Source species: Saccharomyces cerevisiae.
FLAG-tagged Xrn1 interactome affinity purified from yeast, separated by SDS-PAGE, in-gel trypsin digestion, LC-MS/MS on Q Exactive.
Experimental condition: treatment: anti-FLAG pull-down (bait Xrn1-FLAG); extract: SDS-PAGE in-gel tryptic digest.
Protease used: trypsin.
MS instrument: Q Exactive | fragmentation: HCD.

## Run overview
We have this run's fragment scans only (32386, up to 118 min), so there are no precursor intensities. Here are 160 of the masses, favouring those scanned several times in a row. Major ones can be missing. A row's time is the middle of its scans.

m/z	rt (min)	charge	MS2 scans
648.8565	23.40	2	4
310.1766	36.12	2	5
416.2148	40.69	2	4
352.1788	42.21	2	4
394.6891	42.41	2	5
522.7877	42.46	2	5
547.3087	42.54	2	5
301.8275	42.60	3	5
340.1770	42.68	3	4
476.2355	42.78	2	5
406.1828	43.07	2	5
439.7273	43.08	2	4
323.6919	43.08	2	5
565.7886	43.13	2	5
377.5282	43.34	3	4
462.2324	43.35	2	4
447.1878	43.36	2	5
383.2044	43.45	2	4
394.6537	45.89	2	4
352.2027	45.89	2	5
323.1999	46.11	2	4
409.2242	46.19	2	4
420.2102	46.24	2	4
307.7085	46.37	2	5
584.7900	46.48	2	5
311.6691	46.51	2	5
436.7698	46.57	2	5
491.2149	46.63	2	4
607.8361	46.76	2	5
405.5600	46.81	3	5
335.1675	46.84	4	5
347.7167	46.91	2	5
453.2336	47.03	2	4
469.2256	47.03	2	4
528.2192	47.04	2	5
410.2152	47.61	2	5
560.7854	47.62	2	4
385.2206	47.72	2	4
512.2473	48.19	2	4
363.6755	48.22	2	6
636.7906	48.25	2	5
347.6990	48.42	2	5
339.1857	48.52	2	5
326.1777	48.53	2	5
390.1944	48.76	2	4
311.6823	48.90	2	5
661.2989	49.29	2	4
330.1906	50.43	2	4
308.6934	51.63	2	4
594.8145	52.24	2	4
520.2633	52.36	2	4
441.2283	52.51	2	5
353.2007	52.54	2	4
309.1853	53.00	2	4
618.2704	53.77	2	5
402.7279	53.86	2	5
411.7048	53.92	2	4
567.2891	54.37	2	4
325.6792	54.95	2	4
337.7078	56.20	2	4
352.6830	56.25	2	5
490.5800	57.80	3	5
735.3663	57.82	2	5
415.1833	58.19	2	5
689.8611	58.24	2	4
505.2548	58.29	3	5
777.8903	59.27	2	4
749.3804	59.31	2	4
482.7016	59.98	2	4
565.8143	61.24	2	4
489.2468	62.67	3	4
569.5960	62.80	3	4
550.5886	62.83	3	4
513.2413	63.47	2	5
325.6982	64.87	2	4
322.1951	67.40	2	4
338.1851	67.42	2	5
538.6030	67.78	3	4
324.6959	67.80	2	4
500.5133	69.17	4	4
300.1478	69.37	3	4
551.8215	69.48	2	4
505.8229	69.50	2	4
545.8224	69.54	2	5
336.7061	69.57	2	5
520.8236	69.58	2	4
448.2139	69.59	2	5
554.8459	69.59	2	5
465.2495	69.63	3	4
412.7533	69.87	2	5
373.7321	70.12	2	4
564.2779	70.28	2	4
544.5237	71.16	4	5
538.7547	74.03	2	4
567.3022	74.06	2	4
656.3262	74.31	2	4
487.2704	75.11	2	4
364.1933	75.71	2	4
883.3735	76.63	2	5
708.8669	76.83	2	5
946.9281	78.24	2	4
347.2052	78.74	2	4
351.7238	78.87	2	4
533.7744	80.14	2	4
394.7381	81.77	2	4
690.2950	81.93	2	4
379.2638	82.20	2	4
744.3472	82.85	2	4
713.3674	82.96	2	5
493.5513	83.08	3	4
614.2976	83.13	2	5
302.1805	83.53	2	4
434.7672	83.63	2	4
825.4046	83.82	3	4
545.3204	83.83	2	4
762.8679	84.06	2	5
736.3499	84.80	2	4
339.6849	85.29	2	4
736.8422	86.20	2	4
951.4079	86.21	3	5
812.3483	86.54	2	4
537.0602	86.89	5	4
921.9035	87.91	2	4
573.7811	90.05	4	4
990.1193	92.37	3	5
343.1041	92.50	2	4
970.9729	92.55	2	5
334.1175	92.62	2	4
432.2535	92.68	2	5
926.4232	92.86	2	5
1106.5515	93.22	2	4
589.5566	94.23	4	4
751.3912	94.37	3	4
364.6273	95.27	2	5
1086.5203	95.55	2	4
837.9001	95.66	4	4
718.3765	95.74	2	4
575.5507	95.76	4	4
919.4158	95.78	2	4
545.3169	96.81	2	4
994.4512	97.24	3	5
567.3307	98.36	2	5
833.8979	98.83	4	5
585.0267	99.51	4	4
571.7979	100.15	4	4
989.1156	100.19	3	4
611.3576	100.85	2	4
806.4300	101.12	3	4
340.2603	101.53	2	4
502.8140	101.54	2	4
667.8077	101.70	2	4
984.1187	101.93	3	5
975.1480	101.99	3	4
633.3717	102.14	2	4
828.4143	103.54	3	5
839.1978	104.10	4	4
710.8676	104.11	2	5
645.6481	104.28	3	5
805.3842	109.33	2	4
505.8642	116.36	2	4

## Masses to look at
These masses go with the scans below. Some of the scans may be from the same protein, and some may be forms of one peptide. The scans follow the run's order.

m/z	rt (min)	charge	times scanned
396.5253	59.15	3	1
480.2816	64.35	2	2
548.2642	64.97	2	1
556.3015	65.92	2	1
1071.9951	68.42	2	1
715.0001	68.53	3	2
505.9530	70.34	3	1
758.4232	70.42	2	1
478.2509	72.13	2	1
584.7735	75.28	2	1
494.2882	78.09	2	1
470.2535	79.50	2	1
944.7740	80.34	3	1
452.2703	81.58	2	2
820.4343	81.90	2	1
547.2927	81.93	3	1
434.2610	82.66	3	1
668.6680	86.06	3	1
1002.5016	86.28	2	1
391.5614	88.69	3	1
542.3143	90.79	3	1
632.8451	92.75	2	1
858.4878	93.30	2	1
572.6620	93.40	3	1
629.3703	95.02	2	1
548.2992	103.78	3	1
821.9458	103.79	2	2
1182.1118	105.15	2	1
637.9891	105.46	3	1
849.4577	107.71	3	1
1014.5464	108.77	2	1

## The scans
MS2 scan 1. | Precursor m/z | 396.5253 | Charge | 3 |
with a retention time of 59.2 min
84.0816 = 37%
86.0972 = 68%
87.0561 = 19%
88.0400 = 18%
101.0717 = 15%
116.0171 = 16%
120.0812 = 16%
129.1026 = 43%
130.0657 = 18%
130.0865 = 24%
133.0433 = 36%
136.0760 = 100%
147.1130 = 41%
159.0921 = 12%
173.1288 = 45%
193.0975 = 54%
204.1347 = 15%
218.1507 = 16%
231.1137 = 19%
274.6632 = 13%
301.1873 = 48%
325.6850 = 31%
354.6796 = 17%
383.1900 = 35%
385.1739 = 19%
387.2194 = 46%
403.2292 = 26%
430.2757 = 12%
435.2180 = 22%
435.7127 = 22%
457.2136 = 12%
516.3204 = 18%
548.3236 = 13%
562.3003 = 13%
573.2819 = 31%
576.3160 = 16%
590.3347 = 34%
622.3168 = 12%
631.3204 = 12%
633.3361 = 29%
Assignments: 147.1130 is y1 | 204.1347 is y2 | 301.1873 is y3 | 622.3168 is y6 | 129.1026 is y1-H2O | 130.0865 is y1-NH3 | 435.2180 is y8-H2O++ | 435.7127 is y8-NH3++ | 87.0561 is a1 | 84.0816 is imm(K-NH3) | 101.0717 is imm(Q) | 136.0760 is imm(Y) | 159.0921 is imm(W)
Best match: NWQHSAYPGK, 90%

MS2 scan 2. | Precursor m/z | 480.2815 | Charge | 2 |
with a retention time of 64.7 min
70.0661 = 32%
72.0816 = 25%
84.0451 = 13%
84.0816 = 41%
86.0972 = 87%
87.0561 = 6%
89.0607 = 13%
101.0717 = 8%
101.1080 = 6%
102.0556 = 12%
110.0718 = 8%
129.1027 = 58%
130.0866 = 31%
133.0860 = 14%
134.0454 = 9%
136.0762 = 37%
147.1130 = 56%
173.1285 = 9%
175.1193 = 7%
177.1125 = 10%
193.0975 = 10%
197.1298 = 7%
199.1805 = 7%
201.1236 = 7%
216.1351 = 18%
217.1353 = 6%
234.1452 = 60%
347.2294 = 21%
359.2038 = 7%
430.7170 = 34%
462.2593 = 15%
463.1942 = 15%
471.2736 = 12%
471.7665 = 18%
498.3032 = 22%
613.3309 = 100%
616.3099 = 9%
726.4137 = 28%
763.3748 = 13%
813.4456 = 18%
Assignments: 147.1130 is y1 | 234.1452 is y2 | 347.2294 is y3 | 462.2593 is y4 | 498.3032 is b4 | 613.3309 is b5 | 726.4137 is b6 | 813.4456 is b7 | 129.1027 is y1-H2O | 130.0866 is y1-NH3 | 216.1351 is y2-H2O | 471.2736 is precursor-H2O++ | 471.7665 is precursor-NH3++ | 173.1285 is int. IS-CO | 201.1236 is int. IS | 84.0816 is imm(K-NH3) | 86.0972 is imm(L/I) | 101.1080 is imm(K)
Best match: RILDDISK, 99%

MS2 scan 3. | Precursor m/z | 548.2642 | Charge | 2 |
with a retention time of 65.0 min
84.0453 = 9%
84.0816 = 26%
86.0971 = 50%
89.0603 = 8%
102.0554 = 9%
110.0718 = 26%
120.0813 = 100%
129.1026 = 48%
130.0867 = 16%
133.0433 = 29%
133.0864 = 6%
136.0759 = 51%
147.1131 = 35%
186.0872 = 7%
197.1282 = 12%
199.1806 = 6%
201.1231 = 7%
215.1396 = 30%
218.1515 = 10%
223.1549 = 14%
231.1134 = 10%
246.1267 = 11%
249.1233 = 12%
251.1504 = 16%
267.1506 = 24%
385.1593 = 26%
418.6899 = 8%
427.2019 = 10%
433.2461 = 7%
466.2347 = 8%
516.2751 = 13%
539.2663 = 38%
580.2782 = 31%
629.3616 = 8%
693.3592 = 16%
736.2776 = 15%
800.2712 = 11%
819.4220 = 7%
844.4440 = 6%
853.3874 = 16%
Assignments: 147.1131 is y1 | 218.1515 is y2 | 466.2347 is y4 | 580.2782 is y5 | 693.3592 is y6 | 853.3874 is y7 | 427.2019 is y7++ | 129.1026 is y1-H2O | 130.0867 is y1-NH3 | 201.1231 is y2-NH3 | 629.3616 is y6-CH4SO | 418.6899 is y7-NH3++ | 385.1593 is b3-H2O | 102.0554 is a1 | 215.1396 is a2 | 539.2663 is precursor-H2O++ | 84.0453 is imm(E-H2O) | 84.0816 is imm(K-NH3) | 86.0971 is imm(L/I) | 133.0433 is imm(C(cam))
Best match: ELC[Carbamidomethyl]INTM[Oxidation]AK, 99%

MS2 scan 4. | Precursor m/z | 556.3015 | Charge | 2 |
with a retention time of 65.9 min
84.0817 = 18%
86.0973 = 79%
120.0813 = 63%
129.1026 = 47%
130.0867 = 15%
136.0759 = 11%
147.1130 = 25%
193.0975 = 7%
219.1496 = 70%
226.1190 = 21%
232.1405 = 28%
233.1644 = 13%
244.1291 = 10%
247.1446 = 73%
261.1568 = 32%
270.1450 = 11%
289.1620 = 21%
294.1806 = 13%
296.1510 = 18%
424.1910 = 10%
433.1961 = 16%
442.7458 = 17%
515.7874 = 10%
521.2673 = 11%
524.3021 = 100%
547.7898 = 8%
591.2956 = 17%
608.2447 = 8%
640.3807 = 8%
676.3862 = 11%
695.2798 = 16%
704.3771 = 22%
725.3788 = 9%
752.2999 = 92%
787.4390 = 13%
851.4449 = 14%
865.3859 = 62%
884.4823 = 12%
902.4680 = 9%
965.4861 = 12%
Assignments: 147.1130 is y1 | 261.1568 is y2 | 591.2956 is b5 | 296.1510 is b5++ | 704.3771 is b6 | 851.4449 is b7 | 965.4861 is b8 | 129.1026 is y1-H2O | 130.0867 is y1-NH3 | 244.1291 is y2-NH3 | 640.3807 is b6-CH4SO | 676.3862 is a6 | 524.3021 is precursor-CH4SO++ | 547.7898 is precursor-NH3++ | 84.0817 is imm(K-NH3) | 86.0973 is imm(L/I) | 120.0813 is imm(F)
Best match: RTSVM[Oxidation]IFNK, 99%

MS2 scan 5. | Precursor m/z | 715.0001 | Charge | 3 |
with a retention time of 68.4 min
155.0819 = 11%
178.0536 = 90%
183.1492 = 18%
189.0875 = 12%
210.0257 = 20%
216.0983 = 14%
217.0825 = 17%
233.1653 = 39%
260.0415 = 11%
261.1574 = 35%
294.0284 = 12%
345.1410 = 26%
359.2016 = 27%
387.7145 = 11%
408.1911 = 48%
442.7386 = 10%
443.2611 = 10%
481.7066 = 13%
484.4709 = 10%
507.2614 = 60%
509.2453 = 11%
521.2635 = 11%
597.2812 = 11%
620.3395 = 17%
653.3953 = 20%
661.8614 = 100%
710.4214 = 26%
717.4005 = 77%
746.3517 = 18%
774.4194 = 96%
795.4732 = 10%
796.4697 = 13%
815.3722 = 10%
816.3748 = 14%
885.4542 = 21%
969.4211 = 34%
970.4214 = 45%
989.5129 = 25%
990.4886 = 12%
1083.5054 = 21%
Assignments: 408.1911 is y3 | 507.2614 is y4 | 620.3395 is y5 | 717.4005 is y6 | 359.2016 is y6++ | 774.4194 is y7 | 387.7145 is y7++ | 989.5129 is y9 | 261.1574 is b2 | 746.3517 is b6 | 443.2611 is y4-CH4SO | 653.3953 is y6-CH4SO | 710.4214 is y7-CH4SO | 885.4542 is y8-NH3 | 815.3722 is b7-H2O | 233.1653 is a2 | 155.0819 is int. GP | 189.0875 is int. ES-CO | 216.0983 is int. SQ | 217.0825 is int. ES | 345.1410 is int. QES
Best match: FLNNQESM[Oxidation]SSSQGPIVM[Oxidation]NK, 90%

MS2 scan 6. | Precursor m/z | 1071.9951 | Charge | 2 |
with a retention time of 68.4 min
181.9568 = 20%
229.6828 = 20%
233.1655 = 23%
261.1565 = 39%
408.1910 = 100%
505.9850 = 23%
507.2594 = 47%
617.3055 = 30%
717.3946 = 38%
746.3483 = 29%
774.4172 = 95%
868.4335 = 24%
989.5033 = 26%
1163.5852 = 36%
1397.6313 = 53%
Same neutral mass as scan 5, at another charge and at about the same time. Recurring here: that scan's b2, b6, y3, y4, y6, y7 and y9.
Assignments: 408.1910 is y3 | 507.2594 is y4 | 717.3946 is y6 | 774.4172 is y7 | 989.5033 is y9 | 1163.5852 is y11 | 1397.6313 is y13 | 261.1565 is b2 | 617.3055 is b5 | 746.3483 is b6 | 233.1655 is a2
Best match: FLNNQESM[Oxidation]SSSQGPIVM[Oxidation]NK, 99%

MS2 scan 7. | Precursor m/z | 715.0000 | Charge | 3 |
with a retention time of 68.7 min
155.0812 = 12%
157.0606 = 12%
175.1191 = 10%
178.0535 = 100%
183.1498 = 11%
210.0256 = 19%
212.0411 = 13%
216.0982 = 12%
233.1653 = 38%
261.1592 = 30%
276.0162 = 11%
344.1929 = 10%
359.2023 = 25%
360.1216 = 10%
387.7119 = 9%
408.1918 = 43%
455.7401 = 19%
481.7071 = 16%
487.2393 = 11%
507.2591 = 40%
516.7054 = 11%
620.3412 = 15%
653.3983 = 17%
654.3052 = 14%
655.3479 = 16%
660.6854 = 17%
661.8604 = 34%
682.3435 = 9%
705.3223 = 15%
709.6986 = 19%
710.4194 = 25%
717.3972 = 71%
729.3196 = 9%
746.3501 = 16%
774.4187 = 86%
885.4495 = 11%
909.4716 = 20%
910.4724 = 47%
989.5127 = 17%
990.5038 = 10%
Same precursor as scan 5 and at about the same time. Recurring here: scan 5's y3, y4, y5, y6, y6++, y7, y7++ and y9.
Assignments: 408.1918 is y3 | 507.2591 is y4 | 620.3412 is y5 | 717.3972 is y6 | 359.2023 is y6++ | 774.4187 is y7 | 387.7119 is y7++ | 989.5127 is y9 | 261.1592 is b2 | 746.3501 is b6 | 344.1929 is y3-CH4SO | 653.3983 is y6-CH4SO | 710.4194 is y7-CH4SO | 885.4495 is y8-NH3 | 729.3196 is b6-NH3 | 233.1653 is a2 | 155.0812 is int. GP | 216.0982 is int. SQ
Best match: FLNNQESM[Oxidation]SSSQGPIVM[Oxidation]NK, 90%

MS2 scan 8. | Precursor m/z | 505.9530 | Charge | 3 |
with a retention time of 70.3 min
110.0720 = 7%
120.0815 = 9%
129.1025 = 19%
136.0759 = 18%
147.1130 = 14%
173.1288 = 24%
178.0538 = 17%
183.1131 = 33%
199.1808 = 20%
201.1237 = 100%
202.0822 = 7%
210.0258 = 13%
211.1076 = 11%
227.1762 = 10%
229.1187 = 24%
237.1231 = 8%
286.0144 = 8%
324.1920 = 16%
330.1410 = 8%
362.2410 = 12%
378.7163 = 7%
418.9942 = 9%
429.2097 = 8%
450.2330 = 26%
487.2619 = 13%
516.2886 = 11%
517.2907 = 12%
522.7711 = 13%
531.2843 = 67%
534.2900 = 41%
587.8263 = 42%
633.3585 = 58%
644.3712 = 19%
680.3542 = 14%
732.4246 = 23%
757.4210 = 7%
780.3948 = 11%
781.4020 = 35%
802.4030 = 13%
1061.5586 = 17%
Assignments: 147.1130 is y1 | 362.2410 is y3 | 534.2900 is y5 | 633.3585 is y6 | 732.4246 is y7 | 1061.5586 is y10 | 531.2843 is y10++ | 587.8263 is y11++ | 644.3712 is y12++ | 229.1187 is b2 | 129.1025 is y1-H2O | 522.7711 is y10-NH3++ | 211.1076 is b2-H2O | 324.1920 is b3-H2O | 201.1237 is a2 | 199.1808 is int. LL-CO | 202.0822 is int. SN | 227.1762 is int. LL | 330.1410 is int. SNQ | 429.2097 is int. SNQV
Best match: EVLLSNQVVGDSKK, 99%

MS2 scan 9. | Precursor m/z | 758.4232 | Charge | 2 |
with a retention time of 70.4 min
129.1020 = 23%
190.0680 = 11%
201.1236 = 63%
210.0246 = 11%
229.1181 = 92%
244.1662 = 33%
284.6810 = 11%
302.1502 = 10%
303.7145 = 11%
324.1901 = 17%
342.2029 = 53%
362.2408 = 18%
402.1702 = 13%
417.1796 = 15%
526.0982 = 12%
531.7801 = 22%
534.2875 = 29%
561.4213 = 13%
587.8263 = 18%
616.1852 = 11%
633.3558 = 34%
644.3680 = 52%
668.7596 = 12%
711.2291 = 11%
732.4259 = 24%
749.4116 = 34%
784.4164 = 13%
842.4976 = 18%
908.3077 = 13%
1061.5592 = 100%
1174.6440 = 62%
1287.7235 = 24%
Same neutral mass as scan 8, in a different charge state and at about the same time. The peaks in common include scan 8's b2, y3, y5, y6, y7, y10, y11++ and y12++.
Assignments: 362.2408 is y3 | 534.2875 is y5 | 633.3558 is y6 | 732.4259 is y7 | 1061.5592 is y10 | 1174.6440 is y11 | 587.8263 is y11++ | 1287.7235 is y12 | 644.3680 is y12++ | 229.1181 is b2 | 342.2029 is b3 | 784.4164 is b7 | 129.1020 is y1-H2O | 324.1901 is b3-H2O | 201.1236 is a2 | 749.4116 is precursor-H2O++
Best match: EVLLSNQVVGDSKK, 99%

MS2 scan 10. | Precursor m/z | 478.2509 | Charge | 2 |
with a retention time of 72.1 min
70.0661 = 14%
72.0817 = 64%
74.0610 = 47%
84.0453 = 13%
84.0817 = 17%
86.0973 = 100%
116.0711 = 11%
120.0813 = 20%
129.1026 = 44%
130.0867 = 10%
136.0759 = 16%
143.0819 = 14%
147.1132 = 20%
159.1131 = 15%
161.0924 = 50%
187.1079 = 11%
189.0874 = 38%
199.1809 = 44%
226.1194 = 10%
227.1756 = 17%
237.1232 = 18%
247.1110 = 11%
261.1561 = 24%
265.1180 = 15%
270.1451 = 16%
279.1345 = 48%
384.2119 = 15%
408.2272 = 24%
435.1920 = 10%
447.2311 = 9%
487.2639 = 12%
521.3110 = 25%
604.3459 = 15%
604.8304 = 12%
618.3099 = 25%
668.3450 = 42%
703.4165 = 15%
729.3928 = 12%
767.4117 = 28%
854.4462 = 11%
Relative to scan 4, the neutral mass is about 156.10 Da lighter. The peaks in common include that scan's y1 and y2. Shifted by that mass: scan 4's b5 to 435.1920 (b4 here).
Assignments: 147.1132 is y1 | 261.1561 is y2 | 408.2272 is y3 | 521.3110 is y4 | 668.3450 is y5 | 767.4117 is y6 | 384.2119 is y6++ | 854.4462 is y7 | 189.0874 is b2 | 435.1920 is b4 | 129.1026 is y1-H2O | 130.0867 is y1-NH3 | 604.3459 is y5-CH4SO | 703.4165 is y6-CH4SO | 270.1451 is b3-H2O | 74.0610 is a1 | 161.0924 is a2 | 159.1131 is int. SV-CO | 187.1079 is int. SV | 247.1110 is int. VM[Oxidation] | 447.2311 is int. SVM[Oxidation]I | 72.0817 is imm(V) | 84.0817 is imm(K-NH3) | 86.0973 is imm(L/I) | 120.0813 is imm(F)
Best match: TSVM[Oxidation]IFNK, 99%

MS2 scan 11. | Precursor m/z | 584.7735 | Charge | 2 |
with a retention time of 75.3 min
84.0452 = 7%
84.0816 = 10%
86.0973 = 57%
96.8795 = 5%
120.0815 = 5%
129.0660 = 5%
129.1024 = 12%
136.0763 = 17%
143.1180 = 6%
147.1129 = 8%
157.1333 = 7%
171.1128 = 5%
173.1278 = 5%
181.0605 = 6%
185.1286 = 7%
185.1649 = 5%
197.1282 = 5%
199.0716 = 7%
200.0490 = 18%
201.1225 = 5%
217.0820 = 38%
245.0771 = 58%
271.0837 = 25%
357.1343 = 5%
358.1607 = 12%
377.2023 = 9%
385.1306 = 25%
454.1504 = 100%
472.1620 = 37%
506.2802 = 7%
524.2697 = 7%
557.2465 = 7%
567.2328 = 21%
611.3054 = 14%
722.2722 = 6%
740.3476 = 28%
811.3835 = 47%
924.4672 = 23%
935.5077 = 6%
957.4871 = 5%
Assignments: 147.1129 is y1 | 377.2023 is y3 | 524.2697 is y4 | 611.3054 is y5 | 740.3476 is y6 | 811.3835 is y7 | 924.4672 is y8 | 245.0771 is b2 | 358.1607 is b3 | 129.1024 is y1-H2O | 217.0820 is a2 | 157.1333 is int. LA-CO | 185.1286 is int. LA | 84.0452 is imm(E-H2O) | 84.0816 is imm(K-NH3) | 86.0973 is imm(L/I) | 120.0815 is imm(F)
Best match: DELAESFTEK, 99%

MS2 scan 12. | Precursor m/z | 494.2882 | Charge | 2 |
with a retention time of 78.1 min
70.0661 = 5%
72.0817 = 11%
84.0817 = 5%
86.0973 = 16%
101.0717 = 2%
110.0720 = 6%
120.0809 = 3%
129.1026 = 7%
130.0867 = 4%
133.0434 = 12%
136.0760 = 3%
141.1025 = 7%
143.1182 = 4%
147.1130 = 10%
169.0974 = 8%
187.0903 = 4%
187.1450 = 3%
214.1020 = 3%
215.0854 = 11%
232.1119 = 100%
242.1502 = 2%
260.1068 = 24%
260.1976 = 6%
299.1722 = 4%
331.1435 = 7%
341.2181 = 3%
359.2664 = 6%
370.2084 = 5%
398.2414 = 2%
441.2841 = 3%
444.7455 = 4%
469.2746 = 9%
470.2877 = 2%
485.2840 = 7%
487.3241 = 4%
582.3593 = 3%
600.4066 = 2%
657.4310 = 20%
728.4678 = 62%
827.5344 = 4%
Assignments: 147.1130 is y1 | 260.1976 is y2 | 359.2664 is y3 | 487.3241 is y4 | 600.4066 is y5 | 657.4310 is y6 | 728.4678 is y7 | 827.5344 is y8 | 260.1068 is b2 | 331.1435 is b3 | 129.1026 is y1-H2O | 130.0867 is y1-NH3 | 133.0434 is a1 | 232.1119 is a2 | 485.2840 is precursor-H2O++ | 242.1502 is int. IQ | 299.1722 is int. GIQ | 341.2181 is int. IQV | 370.2084 is int. AGIQ | 398.2414 is int. GIQV | 72.0817 is imm(V) | 84.0817 is imm(K-NH3) | 86.0973 is imm(L/I) | 101.0717 is imm(Q)
Best match: C[Carbamidomethyl]VAGIQVLK, 99%

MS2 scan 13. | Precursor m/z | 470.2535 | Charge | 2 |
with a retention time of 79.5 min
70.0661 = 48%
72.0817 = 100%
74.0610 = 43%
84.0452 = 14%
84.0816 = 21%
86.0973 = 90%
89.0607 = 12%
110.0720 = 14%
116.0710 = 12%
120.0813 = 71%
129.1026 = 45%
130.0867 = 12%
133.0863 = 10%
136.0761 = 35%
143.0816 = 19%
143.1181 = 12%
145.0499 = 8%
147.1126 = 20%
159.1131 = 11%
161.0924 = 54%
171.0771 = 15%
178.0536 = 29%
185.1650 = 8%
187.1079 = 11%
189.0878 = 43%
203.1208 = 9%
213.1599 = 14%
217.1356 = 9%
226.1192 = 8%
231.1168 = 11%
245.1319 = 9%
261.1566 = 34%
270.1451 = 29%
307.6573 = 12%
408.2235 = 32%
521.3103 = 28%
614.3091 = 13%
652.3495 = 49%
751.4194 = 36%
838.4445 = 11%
Compared with scan 10, this peptide measures about 15.99 Da lighter. Recurring here: that scan's b2, y1, y2, y3 and y4. Moved by the same mass: that scan's y5 to 652.3495, y6 to 751.4194, y7 to 838.4445.
Assignments: 147.1126 is y1 | 261.1566 is y2 | 408.2235 is y3 | 521.3103 is y4 | 652.3495 is y5 | 751.4194 is y6 | 838.4445 is y7 | 189.0878 is b2 | 129.1026 is y1-H2O | 130.0867 is y1-NH3 | 171.0771 is b2-H2O | 270.1451 is b3-H2O | 74.0610 is a1 | 161.0924 is a2 | 159.1131 is int. SV-CO | 187.1079 is int. SV | 203.1208 is int. VM-CO | 217.1356 is int. MI-CO | 231.1168 is int. VM | 245.1319 is int. MI | 72.0817 is imm(V) | 84.0816 is imm(K-NH3) | 86.0973 is imm(L/I) | 120.0813 is imm(F)
Best match: TSVMIFNK, 99%

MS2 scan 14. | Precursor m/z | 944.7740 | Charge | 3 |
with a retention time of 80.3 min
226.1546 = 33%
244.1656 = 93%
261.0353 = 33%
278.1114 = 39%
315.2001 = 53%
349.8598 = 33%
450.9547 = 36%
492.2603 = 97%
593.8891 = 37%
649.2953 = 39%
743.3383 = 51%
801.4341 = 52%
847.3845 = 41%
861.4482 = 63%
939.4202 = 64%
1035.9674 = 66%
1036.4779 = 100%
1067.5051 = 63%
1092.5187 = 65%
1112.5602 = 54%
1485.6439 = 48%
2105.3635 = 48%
Assignments: 244.1656 is y2 | 315.2001 is y3 | 492.2603 is y9++ | 1112.5602 is y10 | 1485.6439 is y13 | 743.3383 is y13++ | 1035.9674 is y18++ | 1092.5187 is y19++ | 278.1114 is b2 | 649.2953 is b5 | 861.4482 is b7 | 226.1546 is y2-H2O | 1036.4779 is y18++ isotope
Best match: NYQDKLVEDEIDEEEGPQKEEAPK, 90%

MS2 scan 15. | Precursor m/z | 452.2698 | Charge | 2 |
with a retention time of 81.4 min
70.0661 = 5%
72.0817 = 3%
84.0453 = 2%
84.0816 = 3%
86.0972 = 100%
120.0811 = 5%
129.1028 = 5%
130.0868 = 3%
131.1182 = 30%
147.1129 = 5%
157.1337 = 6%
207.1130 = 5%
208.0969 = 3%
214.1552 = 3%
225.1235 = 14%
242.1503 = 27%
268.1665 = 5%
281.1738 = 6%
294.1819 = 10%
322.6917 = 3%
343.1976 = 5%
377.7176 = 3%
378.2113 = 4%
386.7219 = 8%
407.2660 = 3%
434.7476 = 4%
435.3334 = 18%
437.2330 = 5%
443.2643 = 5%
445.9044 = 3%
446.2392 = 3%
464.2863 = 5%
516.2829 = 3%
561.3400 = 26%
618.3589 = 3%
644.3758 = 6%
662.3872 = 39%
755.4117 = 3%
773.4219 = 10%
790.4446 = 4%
Assignments: 147.1129 is y1 | 294.1819 is y2 | 407.2660 is y3 | 464.2863 is y4 | 561.3400 is y5 | 281.1738 is y5++ | 662.3872 is y6 | 790.4446 is y7 | 242.1503 is b2 | 343.1976 is b3 | 129.1028 is y1-H2O | 130.0868 is y1-NH3 | 644.3758 is y6-H2O | 322.6917 is y6-H2O++ | 773.4219 is y7-NH3 | 386.7219 is y7-H2O++ | 225.1235 is b2-NH3 | 214.1552 is a2 | 443.2643 is precursor-H2O++ | 268.1665 is int. PGL | 70.0661 is imm(P) | 84.0453 is imm(Q-NH3) | 84.0816 is imm(K-NH3) | 86.0972 is imm(L/I) | 120.0811 is imm(F)
Best match: LQTPGLFK, 99%

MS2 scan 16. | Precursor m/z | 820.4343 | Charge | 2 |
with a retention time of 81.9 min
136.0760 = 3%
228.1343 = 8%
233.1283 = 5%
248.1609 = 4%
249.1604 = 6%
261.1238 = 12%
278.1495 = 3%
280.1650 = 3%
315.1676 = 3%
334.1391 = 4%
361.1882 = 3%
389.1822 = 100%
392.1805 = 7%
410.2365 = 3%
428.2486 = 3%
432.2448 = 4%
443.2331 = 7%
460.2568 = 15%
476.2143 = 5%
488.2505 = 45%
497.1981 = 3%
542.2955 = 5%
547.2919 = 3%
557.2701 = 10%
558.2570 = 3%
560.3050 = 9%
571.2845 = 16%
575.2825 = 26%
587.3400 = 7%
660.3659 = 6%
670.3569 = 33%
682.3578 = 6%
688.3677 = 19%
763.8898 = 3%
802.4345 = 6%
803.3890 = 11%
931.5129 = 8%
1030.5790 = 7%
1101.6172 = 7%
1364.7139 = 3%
Assignments: 248.1609 is y2 | 587.3400 is y5 | 931.5129 is y8 | 1030.5790 is y9 | 1101.6172 is y10 | 682.3578 is y12++ | 763.8898 is y13++ | 392.1805 is b3 | 249.1604 is a2 | 136.0760 is imm(Y)
Best match: LYDFAVESKPEITK, 90%

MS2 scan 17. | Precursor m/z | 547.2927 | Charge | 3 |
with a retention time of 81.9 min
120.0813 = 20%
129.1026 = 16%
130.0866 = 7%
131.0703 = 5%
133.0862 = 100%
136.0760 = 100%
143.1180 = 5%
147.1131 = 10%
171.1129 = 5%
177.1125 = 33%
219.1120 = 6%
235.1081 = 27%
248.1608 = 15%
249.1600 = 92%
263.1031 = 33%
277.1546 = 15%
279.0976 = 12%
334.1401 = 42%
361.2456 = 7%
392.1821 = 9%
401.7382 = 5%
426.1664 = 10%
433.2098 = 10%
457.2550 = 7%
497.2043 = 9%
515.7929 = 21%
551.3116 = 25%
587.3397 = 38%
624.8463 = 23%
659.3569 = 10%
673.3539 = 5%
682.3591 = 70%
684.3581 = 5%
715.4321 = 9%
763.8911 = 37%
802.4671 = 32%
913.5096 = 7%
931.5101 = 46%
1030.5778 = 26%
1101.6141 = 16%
Same neutral mass as scan 16, in a different charge state and at about the same time. Recurring here: scan 16's b3, y2, y5, y8, y9, y10, y12++ and y13++.
Assignments: 147.1131 is y1 | 248.1608 is y2 | 361.2456 is y3 | 587.3397 is y5 | 715.4321 is y6 | 802.4671 is y7 | 401.7382 is y7++ | 931.5101 is y8 | 1030.5778 is y9 | 515.7929 is y9++ | 1101.6141 is y10 | 551.3116 is y10++ | 624.8463 is y11++ | 682.3591 is y12++ | 763.8911 is y13++ | 277.1546 is b2 | 392.1821 is b3 | 129.1026 is y1-H2O | 130.0866 is y1-NH3 | 457.2550 is y8-H2O++ | 673.3539 is y12-H2O++ | 249.1600 is a2 | 143.1180 is int. AV-CO | 171.1129 is int. AV | 219.1120 is int. FA | 235.1081 is int. DF-CO | 263.1031 is int. DF | 279.0976 is int. YD | 334.1401 is int. DFA | 426.1664 is int. YDF | 433.2098 is int. DFAV | 497.2043 is int. YDFA | 120.0813 is imm(F) | 136.0760 is imm(Y)
Best match: LYDFAVESKPEITK, 99%

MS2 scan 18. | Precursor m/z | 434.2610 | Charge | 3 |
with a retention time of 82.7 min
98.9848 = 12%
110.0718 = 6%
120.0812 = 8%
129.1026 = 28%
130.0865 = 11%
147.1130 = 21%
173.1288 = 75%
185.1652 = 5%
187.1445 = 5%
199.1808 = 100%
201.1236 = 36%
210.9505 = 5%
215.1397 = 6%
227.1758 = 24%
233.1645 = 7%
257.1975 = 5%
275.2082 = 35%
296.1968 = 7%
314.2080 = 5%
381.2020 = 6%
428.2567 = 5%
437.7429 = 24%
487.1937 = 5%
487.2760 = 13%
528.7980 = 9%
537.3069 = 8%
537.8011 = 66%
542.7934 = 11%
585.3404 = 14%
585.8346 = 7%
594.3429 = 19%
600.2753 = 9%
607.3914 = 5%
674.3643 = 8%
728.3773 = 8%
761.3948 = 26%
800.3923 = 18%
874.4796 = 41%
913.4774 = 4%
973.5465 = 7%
Assignments: 147.1130 is y1 | 275.2082 is y2 | 537.3069 is y4 | 674.3643 is y5 | 761.3948 is y6 | 381.2020 is y6++ | 874.4796 is y7 | 437.7429 is y7++ | 973.5465 is y8 | 487.2760 is y8++ | 537.8011 is y9++ | 594.3429 is y10++ | 227.1758 is b2 | 129.1026 is y1-H2O | 130.0865 is y1-NH3 | 257.1975 is y2-H2O | 528.7980 is y9-H2O++ | 585.3404 is y10-H2O++ | 585.8346 is y10-NH3++ | 199.1808 is a2 | 428.2567 is precursor-H2O+++ | 173.1288 is int. TV-CO | 187.1445 is int. LT-CO | 201.1236 is int. TV | 215.1397 is int. LT | 296.1968 is int. LTV-H2O | 314.2080 is int. LTV | 487.1937 is int. SHFD | 110.0718 is imm(H) | 120.0812 is imm(F)
Best match: LLTVLSHFDKK, 99%

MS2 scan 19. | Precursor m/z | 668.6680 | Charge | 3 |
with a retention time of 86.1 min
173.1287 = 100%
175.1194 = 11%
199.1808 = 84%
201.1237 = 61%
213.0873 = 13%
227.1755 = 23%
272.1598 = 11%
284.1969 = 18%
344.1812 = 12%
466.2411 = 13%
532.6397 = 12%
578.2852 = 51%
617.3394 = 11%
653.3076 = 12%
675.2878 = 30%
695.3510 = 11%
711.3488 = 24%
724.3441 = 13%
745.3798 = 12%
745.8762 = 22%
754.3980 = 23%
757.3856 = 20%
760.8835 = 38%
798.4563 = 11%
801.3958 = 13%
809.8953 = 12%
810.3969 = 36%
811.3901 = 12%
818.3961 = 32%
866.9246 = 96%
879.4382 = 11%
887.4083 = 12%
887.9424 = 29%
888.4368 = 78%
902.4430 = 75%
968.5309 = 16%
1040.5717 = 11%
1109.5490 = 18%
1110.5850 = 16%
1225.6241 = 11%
Assignments: 811.3901 is y7 | 711.3488 is y12++ | 760.8835 is y13++ | 818.3961 is y14++ | 866.9246 is y15++ | 578.2852 is y15+++ | 902.4430 is y16++ | 201.1237 is b2 | 272.1598 is b3 | 173.1287 is a2 | 213.0873 is int. PD
Best match: SIAPDVPRDELAESFTEK, 90%

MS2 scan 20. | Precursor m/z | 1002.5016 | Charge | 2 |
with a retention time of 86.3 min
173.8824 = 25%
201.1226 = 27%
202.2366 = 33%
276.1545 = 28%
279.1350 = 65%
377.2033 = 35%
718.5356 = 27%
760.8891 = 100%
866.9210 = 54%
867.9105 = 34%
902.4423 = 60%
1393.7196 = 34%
Same neutral mass as scan 19, at another charge and at about the same time. Recurring here: that scan's b2, y13++, y15++ and y16++.
Assignments: 276.1545 is y2 | 377.2033 is y3 | 760.8891 is y13++ | 866.9210 is y15++ | 902.4423 is y16++ | 201.1226 is b2 | 1393.7196 is b13
Best match: SIAPDVPRDELAESFTEK, 90%

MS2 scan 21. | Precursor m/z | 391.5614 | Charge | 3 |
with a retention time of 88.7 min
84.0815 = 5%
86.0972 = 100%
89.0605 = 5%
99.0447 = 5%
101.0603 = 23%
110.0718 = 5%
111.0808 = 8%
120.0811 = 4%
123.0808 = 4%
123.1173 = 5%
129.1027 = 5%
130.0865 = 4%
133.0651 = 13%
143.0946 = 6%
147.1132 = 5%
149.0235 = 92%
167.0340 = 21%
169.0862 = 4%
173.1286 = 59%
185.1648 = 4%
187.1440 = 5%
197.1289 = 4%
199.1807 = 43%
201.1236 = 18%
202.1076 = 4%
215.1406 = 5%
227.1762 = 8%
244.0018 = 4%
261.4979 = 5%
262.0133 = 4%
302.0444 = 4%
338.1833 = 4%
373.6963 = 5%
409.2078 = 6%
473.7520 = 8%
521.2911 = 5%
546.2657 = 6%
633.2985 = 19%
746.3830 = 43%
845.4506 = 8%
Relative to scan 18, this peptide measures about 128.10 Da lighter. Recurring here: scan 18's b2 and y1. Shifted by that mass, divided by the ion's charge: scan 18's y4 to 409.2078 (y3 here), y5 to 546.2657 (y4 here), y6 to 633.2985 (y5 here), y7 to 746.3830 (y6 here), y7++ to 373.6963 (y6++ here).
Assignments: 147.1132 is y1 | 409.2078 is y3 | 546.2657 is y4 | 633.2985 is y5 | 746.3830 is y6 | 373.6963 is y6++ | 845.4506 is y7 | 473.7520 is y8++ | 227.1762 is b2 | 129.1027 is y1-H2O | 130.0865 is y1-NH3 | 521.2911 is y9-H2O++ | 199.1807 is a2 | 173.1286 is int. TV-CO | 187.1440 is int. LT-CO | 197.1289 is int. LT-H2O | 201.1236 is int. TV | 215.1406 is int. LT | 338.1833 is int. LSH | 84.0815 is imm(K-NH3) | 86.0972 is imm(L/I) | 110.0718 is imm(H) | 120.0811 is imm(F)
Best match: LLTVLSHFDK, 99%

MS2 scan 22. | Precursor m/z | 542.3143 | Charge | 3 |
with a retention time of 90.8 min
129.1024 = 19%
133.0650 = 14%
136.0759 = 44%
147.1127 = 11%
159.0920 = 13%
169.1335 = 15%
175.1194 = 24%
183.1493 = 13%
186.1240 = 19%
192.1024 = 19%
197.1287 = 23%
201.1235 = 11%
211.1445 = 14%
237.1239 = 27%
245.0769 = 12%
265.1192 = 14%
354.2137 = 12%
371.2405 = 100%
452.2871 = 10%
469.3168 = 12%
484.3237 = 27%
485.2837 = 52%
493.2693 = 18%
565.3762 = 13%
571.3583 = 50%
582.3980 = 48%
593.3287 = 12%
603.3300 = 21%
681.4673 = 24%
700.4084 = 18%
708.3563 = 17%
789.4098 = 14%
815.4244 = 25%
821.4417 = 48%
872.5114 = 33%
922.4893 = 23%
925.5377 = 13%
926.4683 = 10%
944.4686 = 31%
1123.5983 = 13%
Assignments: 175.1194 is y1 | 371.2405 is y3 | 186.1240 is y3++ | 484.3237 is y4 | 571.3583 is y5 | 815.4244 is y7 | 944.4686 is y8 | 469.3168 is b4 | 582.3980 is b5 | 681.4673 is b6 | 925.5377 is b8 | 354.2137 is y3-NH3 | 926.4683 is y8-H2O | 169.1335 is b3-H2O++ | 452.2871 is b4-NH3 | 565.3762 is b5-NH3 | 1123.5983 is b10-H2O | 183.1493 is int. LP-CO | 197.1287 is int. PV | 201.1235 is int. SL | 211.1445 is int. LP | 245.0769 is int. ED
Best match: KLINLVEDESLPVR, 99%

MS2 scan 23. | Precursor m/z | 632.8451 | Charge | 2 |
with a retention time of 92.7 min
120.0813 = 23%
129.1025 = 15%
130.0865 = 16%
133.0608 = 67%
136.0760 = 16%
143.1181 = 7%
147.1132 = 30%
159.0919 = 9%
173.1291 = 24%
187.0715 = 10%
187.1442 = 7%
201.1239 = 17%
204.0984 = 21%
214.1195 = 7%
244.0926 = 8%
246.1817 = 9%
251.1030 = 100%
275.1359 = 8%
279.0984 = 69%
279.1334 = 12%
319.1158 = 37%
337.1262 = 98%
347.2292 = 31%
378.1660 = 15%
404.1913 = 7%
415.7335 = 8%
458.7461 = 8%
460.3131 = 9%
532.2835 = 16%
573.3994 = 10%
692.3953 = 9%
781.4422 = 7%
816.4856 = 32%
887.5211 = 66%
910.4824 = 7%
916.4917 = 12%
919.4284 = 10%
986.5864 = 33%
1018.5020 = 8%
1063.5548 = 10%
Assignments: 147.1132 is y1 | 347.2292 is y3 | 460.3131 is y4 | 573.3994 is y5 | 816.4856 is y7 | 887.5211 is y8 | 986.5864 is y9 | 279.0984 is b2 | 378.1660 is b3 | 129.1025 is y1-H2O | 130.0865 is y1-NH3 | 251.1030 is a2 | 173.1291 is int. IS-CO | 201.1239 is int. IS | 244.0926 is int. NE | 136.0760 is imm(Y)
Best match: DYVANELISIK, 99%

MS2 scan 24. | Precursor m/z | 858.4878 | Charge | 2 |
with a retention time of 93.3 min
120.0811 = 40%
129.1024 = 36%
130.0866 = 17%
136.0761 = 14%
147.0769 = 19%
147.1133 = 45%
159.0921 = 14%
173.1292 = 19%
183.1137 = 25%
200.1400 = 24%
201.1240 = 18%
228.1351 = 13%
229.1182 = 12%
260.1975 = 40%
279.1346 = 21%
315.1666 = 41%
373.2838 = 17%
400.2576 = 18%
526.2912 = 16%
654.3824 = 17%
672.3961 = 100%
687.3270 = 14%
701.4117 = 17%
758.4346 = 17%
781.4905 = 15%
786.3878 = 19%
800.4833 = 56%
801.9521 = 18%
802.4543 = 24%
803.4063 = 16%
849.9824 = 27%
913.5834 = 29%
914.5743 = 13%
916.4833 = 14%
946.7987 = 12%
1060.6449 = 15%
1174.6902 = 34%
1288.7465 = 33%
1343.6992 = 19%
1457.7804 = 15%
Assignments: 147.1133 is y1 | 260.1975 is y2 | 373.2838 is y3 | 672.3961 is y6 | 800.4833 is y7 | 913.5834 is y8 | 1060.6449 is y9 | 1174.6902 is y10 | 1288.7465 is y11 | 701.4117 is y12++ | 758.4346 is y13++ | 801.9521 is y14++ | 201.1240 is b2 | 315.1666 is b3 | 803.4063 is b7 | 916.4833 is b8 | 1343.6992 is b12 | 129.1024 is y1-H2O | 130.0866 is y1-NH3 | 654.3824 is y6-H2O | 183.1137 is b2-H2O | 786.3878 is b7-NH3 | 173.1292 is a2 | 849.9824 is precursor-NH3++ | 200.1400 is int. NL-CO | 228.1351 is int. NL | 229.1182 is int. DI | 526.2912 is int. PSDII | 120.0811 is imm(F) | 802.4543 is y14++ isotope
Best match: ISNLNNFIKPSDIIK, 99%

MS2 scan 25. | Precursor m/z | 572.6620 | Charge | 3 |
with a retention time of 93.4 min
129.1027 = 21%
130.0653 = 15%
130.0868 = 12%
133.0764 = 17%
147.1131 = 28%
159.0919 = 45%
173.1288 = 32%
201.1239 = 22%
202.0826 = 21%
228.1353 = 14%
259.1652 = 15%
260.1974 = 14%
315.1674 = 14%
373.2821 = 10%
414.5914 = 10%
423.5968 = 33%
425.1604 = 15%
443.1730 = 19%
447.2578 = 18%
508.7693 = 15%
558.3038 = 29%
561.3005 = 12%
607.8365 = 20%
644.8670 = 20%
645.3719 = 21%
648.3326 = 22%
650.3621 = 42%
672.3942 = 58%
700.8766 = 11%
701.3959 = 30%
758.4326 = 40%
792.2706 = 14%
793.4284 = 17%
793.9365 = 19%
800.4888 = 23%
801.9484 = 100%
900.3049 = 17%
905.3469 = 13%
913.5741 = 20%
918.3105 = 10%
The same neutral mass as scan 24, in a different charge state and at about the same time. Shared peaks include scan 24's y1, y2, y3, y6, y7, y8, y13++ and y14++.
Assignments: 147.1131 is y1 | 260.1974 is y2 | 373.2821 is y3 | 672.3942 is y6 | 800.4888 is y7 | 913.5741 is y8 | 644.8670 is y11++ | 758.4326 is y13++ | 801.9484 is y14++ | 201.1239 is b2 | 315.1674 is b3 | 129.1027 is y1-H2O | 130.0868 is y1-NH3 | 793.4284 is y14-NH3++ | 173.1288 is a2 | 202.0826 is int. SN | 228.1353 is int. NL | 645.3719 is y11++ isotope | 793.9365 is y14-NH3++ isotope
Best match: ISNLNNFIKPSDIIK, 99%

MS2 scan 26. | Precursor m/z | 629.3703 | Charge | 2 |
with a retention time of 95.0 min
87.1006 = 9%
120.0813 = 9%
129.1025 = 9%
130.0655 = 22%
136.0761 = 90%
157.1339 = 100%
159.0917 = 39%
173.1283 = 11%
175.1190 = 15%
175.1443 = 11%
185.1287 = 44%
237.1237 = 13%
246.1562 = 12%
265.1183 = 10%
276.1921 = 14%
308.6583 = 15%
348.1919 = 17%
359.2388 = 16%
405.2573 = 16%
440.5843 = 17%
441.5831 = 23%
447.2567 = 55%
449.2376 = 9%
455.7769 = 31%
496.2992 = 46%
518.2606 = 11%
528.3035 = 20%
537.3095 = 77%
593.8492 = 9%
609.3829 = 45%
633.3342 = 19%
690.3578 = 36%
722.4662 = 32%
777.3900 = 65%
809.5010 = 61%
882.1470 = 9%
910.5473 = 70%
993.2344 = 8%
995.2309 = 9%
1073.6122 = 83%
Assignments: 175.1190 is y1 | 246.1562 is y2 | 359.2388 is y3 | 496.2992 is y4 | 609.3829 is y5 | 722.4662 is y6 | 809.5010 is y7 | 405.2573 is y7++ | 910.5473 is y8 | 455.7769 is y8++ | 1073.6122 is y9 | 537.3095 is y9++ | 593.8492 is y10++ | 185.1287 is b2 | 348.1919 is b3 | 449.2376 is b4 | 528.3035 is y9-H2O++ | 518.2606 is b5-H2O | 157.1339 is a2 | 237.1237 is int. YT-CO | 265.1183 is int. YT | 136.0761 is imm(Y)
Best match: AIYTSLLHLAR, 99%

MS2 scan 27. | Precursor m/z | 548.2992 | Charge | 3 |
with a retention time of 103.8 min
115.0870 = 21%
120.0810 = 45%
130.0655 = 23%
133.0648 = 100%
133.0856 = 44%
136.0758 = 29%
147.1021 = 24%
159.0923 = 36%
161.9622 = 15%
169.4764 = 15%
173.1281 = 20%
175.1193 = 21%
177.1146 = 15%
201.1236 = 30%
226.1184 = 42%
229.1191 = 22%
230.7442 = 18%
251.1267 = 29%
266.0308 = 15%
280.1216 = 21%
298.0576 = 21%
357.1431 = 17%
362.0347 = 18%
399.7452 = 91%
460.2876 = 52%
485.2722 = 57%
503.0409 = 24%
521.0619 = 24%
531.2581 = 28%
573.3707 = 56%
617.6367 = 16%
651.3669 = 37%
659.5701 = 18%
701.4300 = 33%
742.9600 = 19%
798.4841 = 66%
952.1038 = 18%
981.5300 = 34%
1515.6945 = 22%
Assignments: 175.1193 is y1 | 460.2876 is y4 | 573.3707 is y5 | 701.4300 is y6 | 798.4841 is y7 | 399.7452 is y7++ | 229.1191 is b2 | 201.1236 is a2 | 159.0923 is imm(W)
Best match: VEWTESIPQIIATR, 90%

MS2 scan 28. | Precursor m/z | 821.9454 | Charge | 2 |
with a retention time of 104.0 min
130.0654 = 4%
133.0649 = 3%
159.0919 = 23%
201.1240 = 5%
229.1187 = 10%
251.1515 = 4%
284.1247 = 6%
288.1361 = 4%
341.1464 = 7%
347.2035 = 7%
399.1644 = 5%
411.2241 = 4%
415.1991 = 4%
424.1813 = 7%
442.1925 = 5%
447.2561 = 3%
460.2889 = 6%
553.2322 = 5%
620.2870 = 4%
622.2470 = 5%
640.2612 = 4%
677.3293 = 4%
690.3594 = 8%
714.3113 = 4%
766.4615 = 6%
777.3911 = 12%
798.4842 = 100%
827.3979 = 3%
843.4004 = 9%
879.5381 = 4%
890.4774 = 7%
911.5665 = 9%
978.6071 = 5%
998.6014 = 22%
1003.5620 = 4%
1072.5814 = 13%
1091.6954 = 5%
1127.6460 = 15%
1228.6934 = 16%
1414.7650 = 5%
Same neutral mass as scan 27, at another charge and at about the same time. Shared peaks include that scan's b2, y4 and y7.
Assignments: 347.2035 is y3 | 460.2889 is y4 | 798.4842 is y7 | 911.5665 is y8 | 998.6014 is y9 | 1127.6460 is y10 | 1228.6934 is y11 | 1414.7650 is y12 | 229.1187 is b2 | 415.1991 is b3 | 714.3113 is b6-H2O | 827.3979 is b7-H2O | 201.1240 is a2 | 288.1361 is int. WT | 159.0919 is imm(W)
Best match: VEWTESIPQIIATR, 99%

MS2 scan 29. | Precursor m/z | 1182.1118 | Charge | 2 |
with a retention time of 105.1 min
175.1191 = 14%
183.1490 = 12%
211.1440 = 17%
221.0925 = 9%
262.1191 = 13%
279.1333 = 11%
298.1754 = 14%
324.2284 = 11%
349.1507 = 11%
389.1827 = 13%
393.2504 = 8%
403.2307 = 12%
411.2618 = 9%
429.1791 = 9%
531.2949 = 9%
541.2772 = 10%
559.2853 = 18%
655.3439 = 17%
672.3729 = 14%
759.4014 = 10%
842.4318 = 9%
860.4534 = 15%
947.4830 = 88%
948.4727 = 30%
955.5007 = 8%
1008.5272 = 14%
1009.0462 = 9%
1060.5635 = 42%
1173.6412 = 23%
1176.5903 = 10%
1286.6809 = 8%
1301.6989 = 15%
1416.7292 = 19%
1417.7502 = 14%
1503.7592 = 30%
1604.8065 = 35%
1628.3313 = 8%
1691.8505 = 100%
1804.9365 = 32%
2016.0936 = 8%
Assignments: 175.1191 is y1 | 403.2307 is y3 | 1060.5635 is y9 | 1173.6412 is y10 | 1301.6989 is y11 | 1691.8505 is y15 | 1804.9365 is y16 | 262.1191 is b2 | 349.1507 is b3 | 559.2853 is b5 | 672.3729 is b6 | 759.4014 is b7 | 860.4534 is b8 | 947.4830 is b9 | 1416.7292 is b13 | 1503.7592 is b14 | 1604.8065 is b15 | 429.1791 is b4-NH3 | 541.2772 is b5-H2O | 655.3439 is b6-NH3 | 842.4318 is b8-H2O | 531.2949 is a5 | 183.1490 is int. PI-CO | 211.1440 is int. PI | 298.1754 is int. SPI | 324.2284 is int. PII | 411.2618 is int. SPII
Best match: FNSPIISTSDQLISTNELLDR, 99%

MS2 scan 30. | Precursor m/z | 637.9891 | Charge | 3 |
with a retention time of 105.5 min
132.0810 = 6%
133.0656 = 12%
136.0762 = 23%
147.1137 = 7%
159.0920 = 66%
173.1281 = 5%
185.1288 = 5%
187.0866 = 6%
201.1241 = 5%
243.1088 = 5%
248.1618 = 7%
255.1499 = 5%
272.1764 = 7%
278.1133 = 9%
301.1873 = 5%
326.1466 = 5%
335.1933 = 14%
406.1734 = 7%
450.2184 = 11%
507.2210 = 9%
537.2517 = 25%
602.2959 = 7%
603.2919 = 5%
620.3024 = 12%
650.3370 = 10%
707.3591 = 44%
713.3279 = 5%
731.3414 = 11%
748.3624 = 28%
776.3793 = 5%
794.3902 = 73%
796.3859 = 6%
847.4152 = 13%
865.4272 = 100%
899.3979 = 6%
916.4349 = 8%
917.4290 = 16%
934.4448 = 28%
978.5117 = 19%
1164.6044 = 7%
Assignments: 147.1137 is y1 | 248.1618 is y2 | 335.1933 is y3 | 450.2184 is y4 | 537.2517 is y5 | 650.3370 is y6 | 707.3591 is y7 | 794.3902 is y8 | 865.4272 is y9 | 978.5117 is y10 | 278.1133 is b2 | 406.1734 is b3 | 507.2210 is b4 | 620.3024 is b5 | 748.3624 is b6 | 934.4448 is b7 | 776.3793 is y8-H2O | 847.4152 is y9-H2O | 602.2959 is b5-H2O | 731.3414 is b6-NH3 | 916.4349 is b7-H2O | 173.1281 is int. LS-CO | 185.1288 is int. LA | 201.1241 is int. LS | 243.1088 is int. NQ | 136.0762 is imm(Y)
Best match: YNQTLQWLASGLSDSTK, 99%

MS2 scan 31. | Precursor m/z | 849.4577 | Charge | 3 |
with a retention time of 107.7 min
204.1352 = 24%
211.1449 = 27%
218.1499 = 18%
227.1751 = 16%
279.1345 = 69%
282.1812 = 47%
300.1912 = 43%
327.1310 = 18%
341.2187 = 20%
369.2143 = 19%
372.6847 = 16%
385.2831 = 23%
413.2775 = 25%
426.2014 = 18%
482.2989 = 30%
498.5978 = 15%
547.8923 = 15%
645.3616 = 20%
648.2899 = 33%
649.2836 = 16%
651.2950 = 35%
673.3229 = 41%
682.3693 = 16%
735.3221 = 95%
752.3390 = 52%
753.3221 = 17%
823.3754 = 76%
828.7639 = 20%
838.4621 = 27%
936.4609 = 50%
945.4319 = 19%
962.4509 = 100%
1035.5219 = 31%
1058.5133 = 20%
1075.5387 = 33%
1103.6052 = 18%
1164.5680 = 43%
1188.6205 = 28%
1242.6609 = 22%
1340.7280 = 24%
Assignments: 218.1499 is y2 | 648.2899 is y6 | 735.3221 is y7 | 962.4509 is y9 | 1075.5387 is y10 | 1188.6205 is y11 | 369.2143 is b4 | 482.2989 is b5 | 645.3616 is b6 | 945.4319 is y9-NH3 | 1058.5133 is y10-NH3 | 1340.7280 is b13-H2O | 341.2187 is a4 | 282.1812 is int. ISV-H2O | 300.1912 is int. ISV | 413.2775 is int. ISVL
Best match: ASPIIYNVSNISVLLNLSNNSDAK, 90%

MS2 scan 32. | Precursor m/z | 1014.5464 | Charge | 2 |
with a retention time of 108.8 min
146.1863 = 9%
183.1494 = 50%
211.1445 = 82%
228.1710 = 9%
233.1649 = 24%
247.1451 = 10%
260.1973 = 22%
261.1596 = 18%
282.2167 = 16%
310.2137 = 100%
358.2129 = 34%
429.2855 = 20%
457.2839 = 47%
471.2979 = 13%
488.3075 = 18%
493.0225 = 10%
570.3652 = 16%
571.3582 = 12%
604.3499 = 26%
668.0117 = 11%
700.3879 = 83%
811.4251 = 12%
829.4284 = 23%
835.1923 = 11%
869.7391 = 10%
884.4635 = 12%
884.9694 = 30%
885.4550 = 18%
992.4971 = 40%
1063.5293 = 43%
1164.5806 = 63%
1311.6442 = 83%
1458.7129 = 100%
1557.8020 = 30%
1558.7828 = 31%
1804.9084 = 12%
Assignments: 260.1973 is y2 | 488.3075 is y4 | 700.3879 is y6 | 829.4284 is y7 | 992.4971 is y8 | 1063.5293 is y9 | 1164.5806 is y10 | 1311.6442 is y11 | 1458.7129 is y12 | 884.4635 is y15++ | 261.1596 is b2 | 358.2129 is b3 | 471.2979 is b4 | 570.3652 is b5 | 811.4251 is y7-H2O | 233.1649 is a2 | 183.1494 is int. LP-CO | 211.1445 is int. LP | 247.1451 is int. VF | 310.2137 is int. PLV | 457.2839 is int. PLVF | 604.3499 is int. PLVFF
Best match: FLPLVFFTAYEPDVELK, 99%

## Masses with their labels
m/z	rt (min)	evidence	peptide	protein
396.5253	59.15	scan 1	NWQHSAYPGK	PDS5
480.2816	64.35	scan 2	RILDDISK	PDS5
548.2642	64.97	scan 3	ELC[Carbamidomethyl]INTM[Oxidation]AK	PDS5
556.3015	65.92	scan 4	RTSVM[Oxidation]IFNK	PDS5
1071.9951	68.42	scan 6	FLNNQESM[Oxidation]SSSQGPIVM[Oxidation]NK	PDS5
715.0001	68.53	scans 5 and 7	FLNNQESM[Oxidation]SSSQGPIVM[Oxidation]NK	PDS5
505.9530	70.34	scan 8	EVLLSNQVVGDSKK	PDS5
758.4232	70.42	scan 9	EVLLSNQVVGDSKK	PDS5
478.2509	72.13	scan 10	TSVM[Oxidation]IFNK	PDS5
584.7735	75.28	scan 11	DELAESFTEK	PDS5
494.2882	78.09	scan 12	C[Carbamidomethyl]VAGIQVLK	PDS5
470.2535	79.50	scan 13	TSVMIFNK	PDS5
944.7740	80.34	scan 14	NYQDKLVEDEIDEEEGPQKEEAPK	PDS5
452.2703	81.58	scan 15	LQTPGLFK	PDS5
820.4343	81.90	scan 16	LYDFAVESKPEITK	PDS5
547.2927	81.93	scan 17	LYDFAVESKPEITK	PDS5
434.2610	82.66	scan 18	LLTVLSHFDKK	PDS5
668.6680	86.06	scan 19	SIAPDVPRDELAESFTEK	PDS5
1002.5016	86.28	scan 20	SIAPDVPRDELAESFTEK	PDS5
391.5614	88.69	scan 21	LLTVLSHFDK	PDS5
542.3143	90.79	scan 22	KLINLVEDESLPVR	PDS5
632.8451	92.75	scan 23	DYVANELISIK	PDS5
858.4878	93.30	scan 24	ISNLNNFIKPSDIIK	PDS5
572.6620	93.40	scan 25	ISNLNNFIKPSDIIK	PDS5
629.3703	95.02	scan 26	AIYTSLLHLAR	PDS5
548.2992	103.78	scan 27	VEWTESIPQIIATR	PDS5
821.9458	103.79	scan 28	VEWTESIPQIIATR	PDS5
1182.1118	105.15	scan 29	FNSPIISTSDQLISTNELLDR	PDS5
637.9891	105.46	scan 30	YNQTLQWLASGLSDSTK	PDS5
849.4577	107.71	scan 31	ASPIIYNVSNISVLLNLSNNSDAK	PDS5
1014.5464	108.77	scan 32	FLPLVFFTAYEPDVELK	PDS5

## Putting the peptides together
- Scans 1, 2, 3, 4, 5, 6, 7, 8, 9, 10, 11, 12, 13, 14, 15, 16, 17, 18, 19, 20, 21, 22, 23, 24, 25, 26, 27, 28, 29, 30, 31 and 32: 24 peptides of Sister chromatid cohesion protein PDS5 (PDS5, Q04264). These scans cover residues 11-31, 339-352, 376-384, 398-408, 416-424, 490-500, 528-563, 607-614, 640-663, 670-677, 739-752, 818-831, 865-882, 918-926, 930-957, 966-993, 1079-1102 and 1130-1139 of its 1277 residues.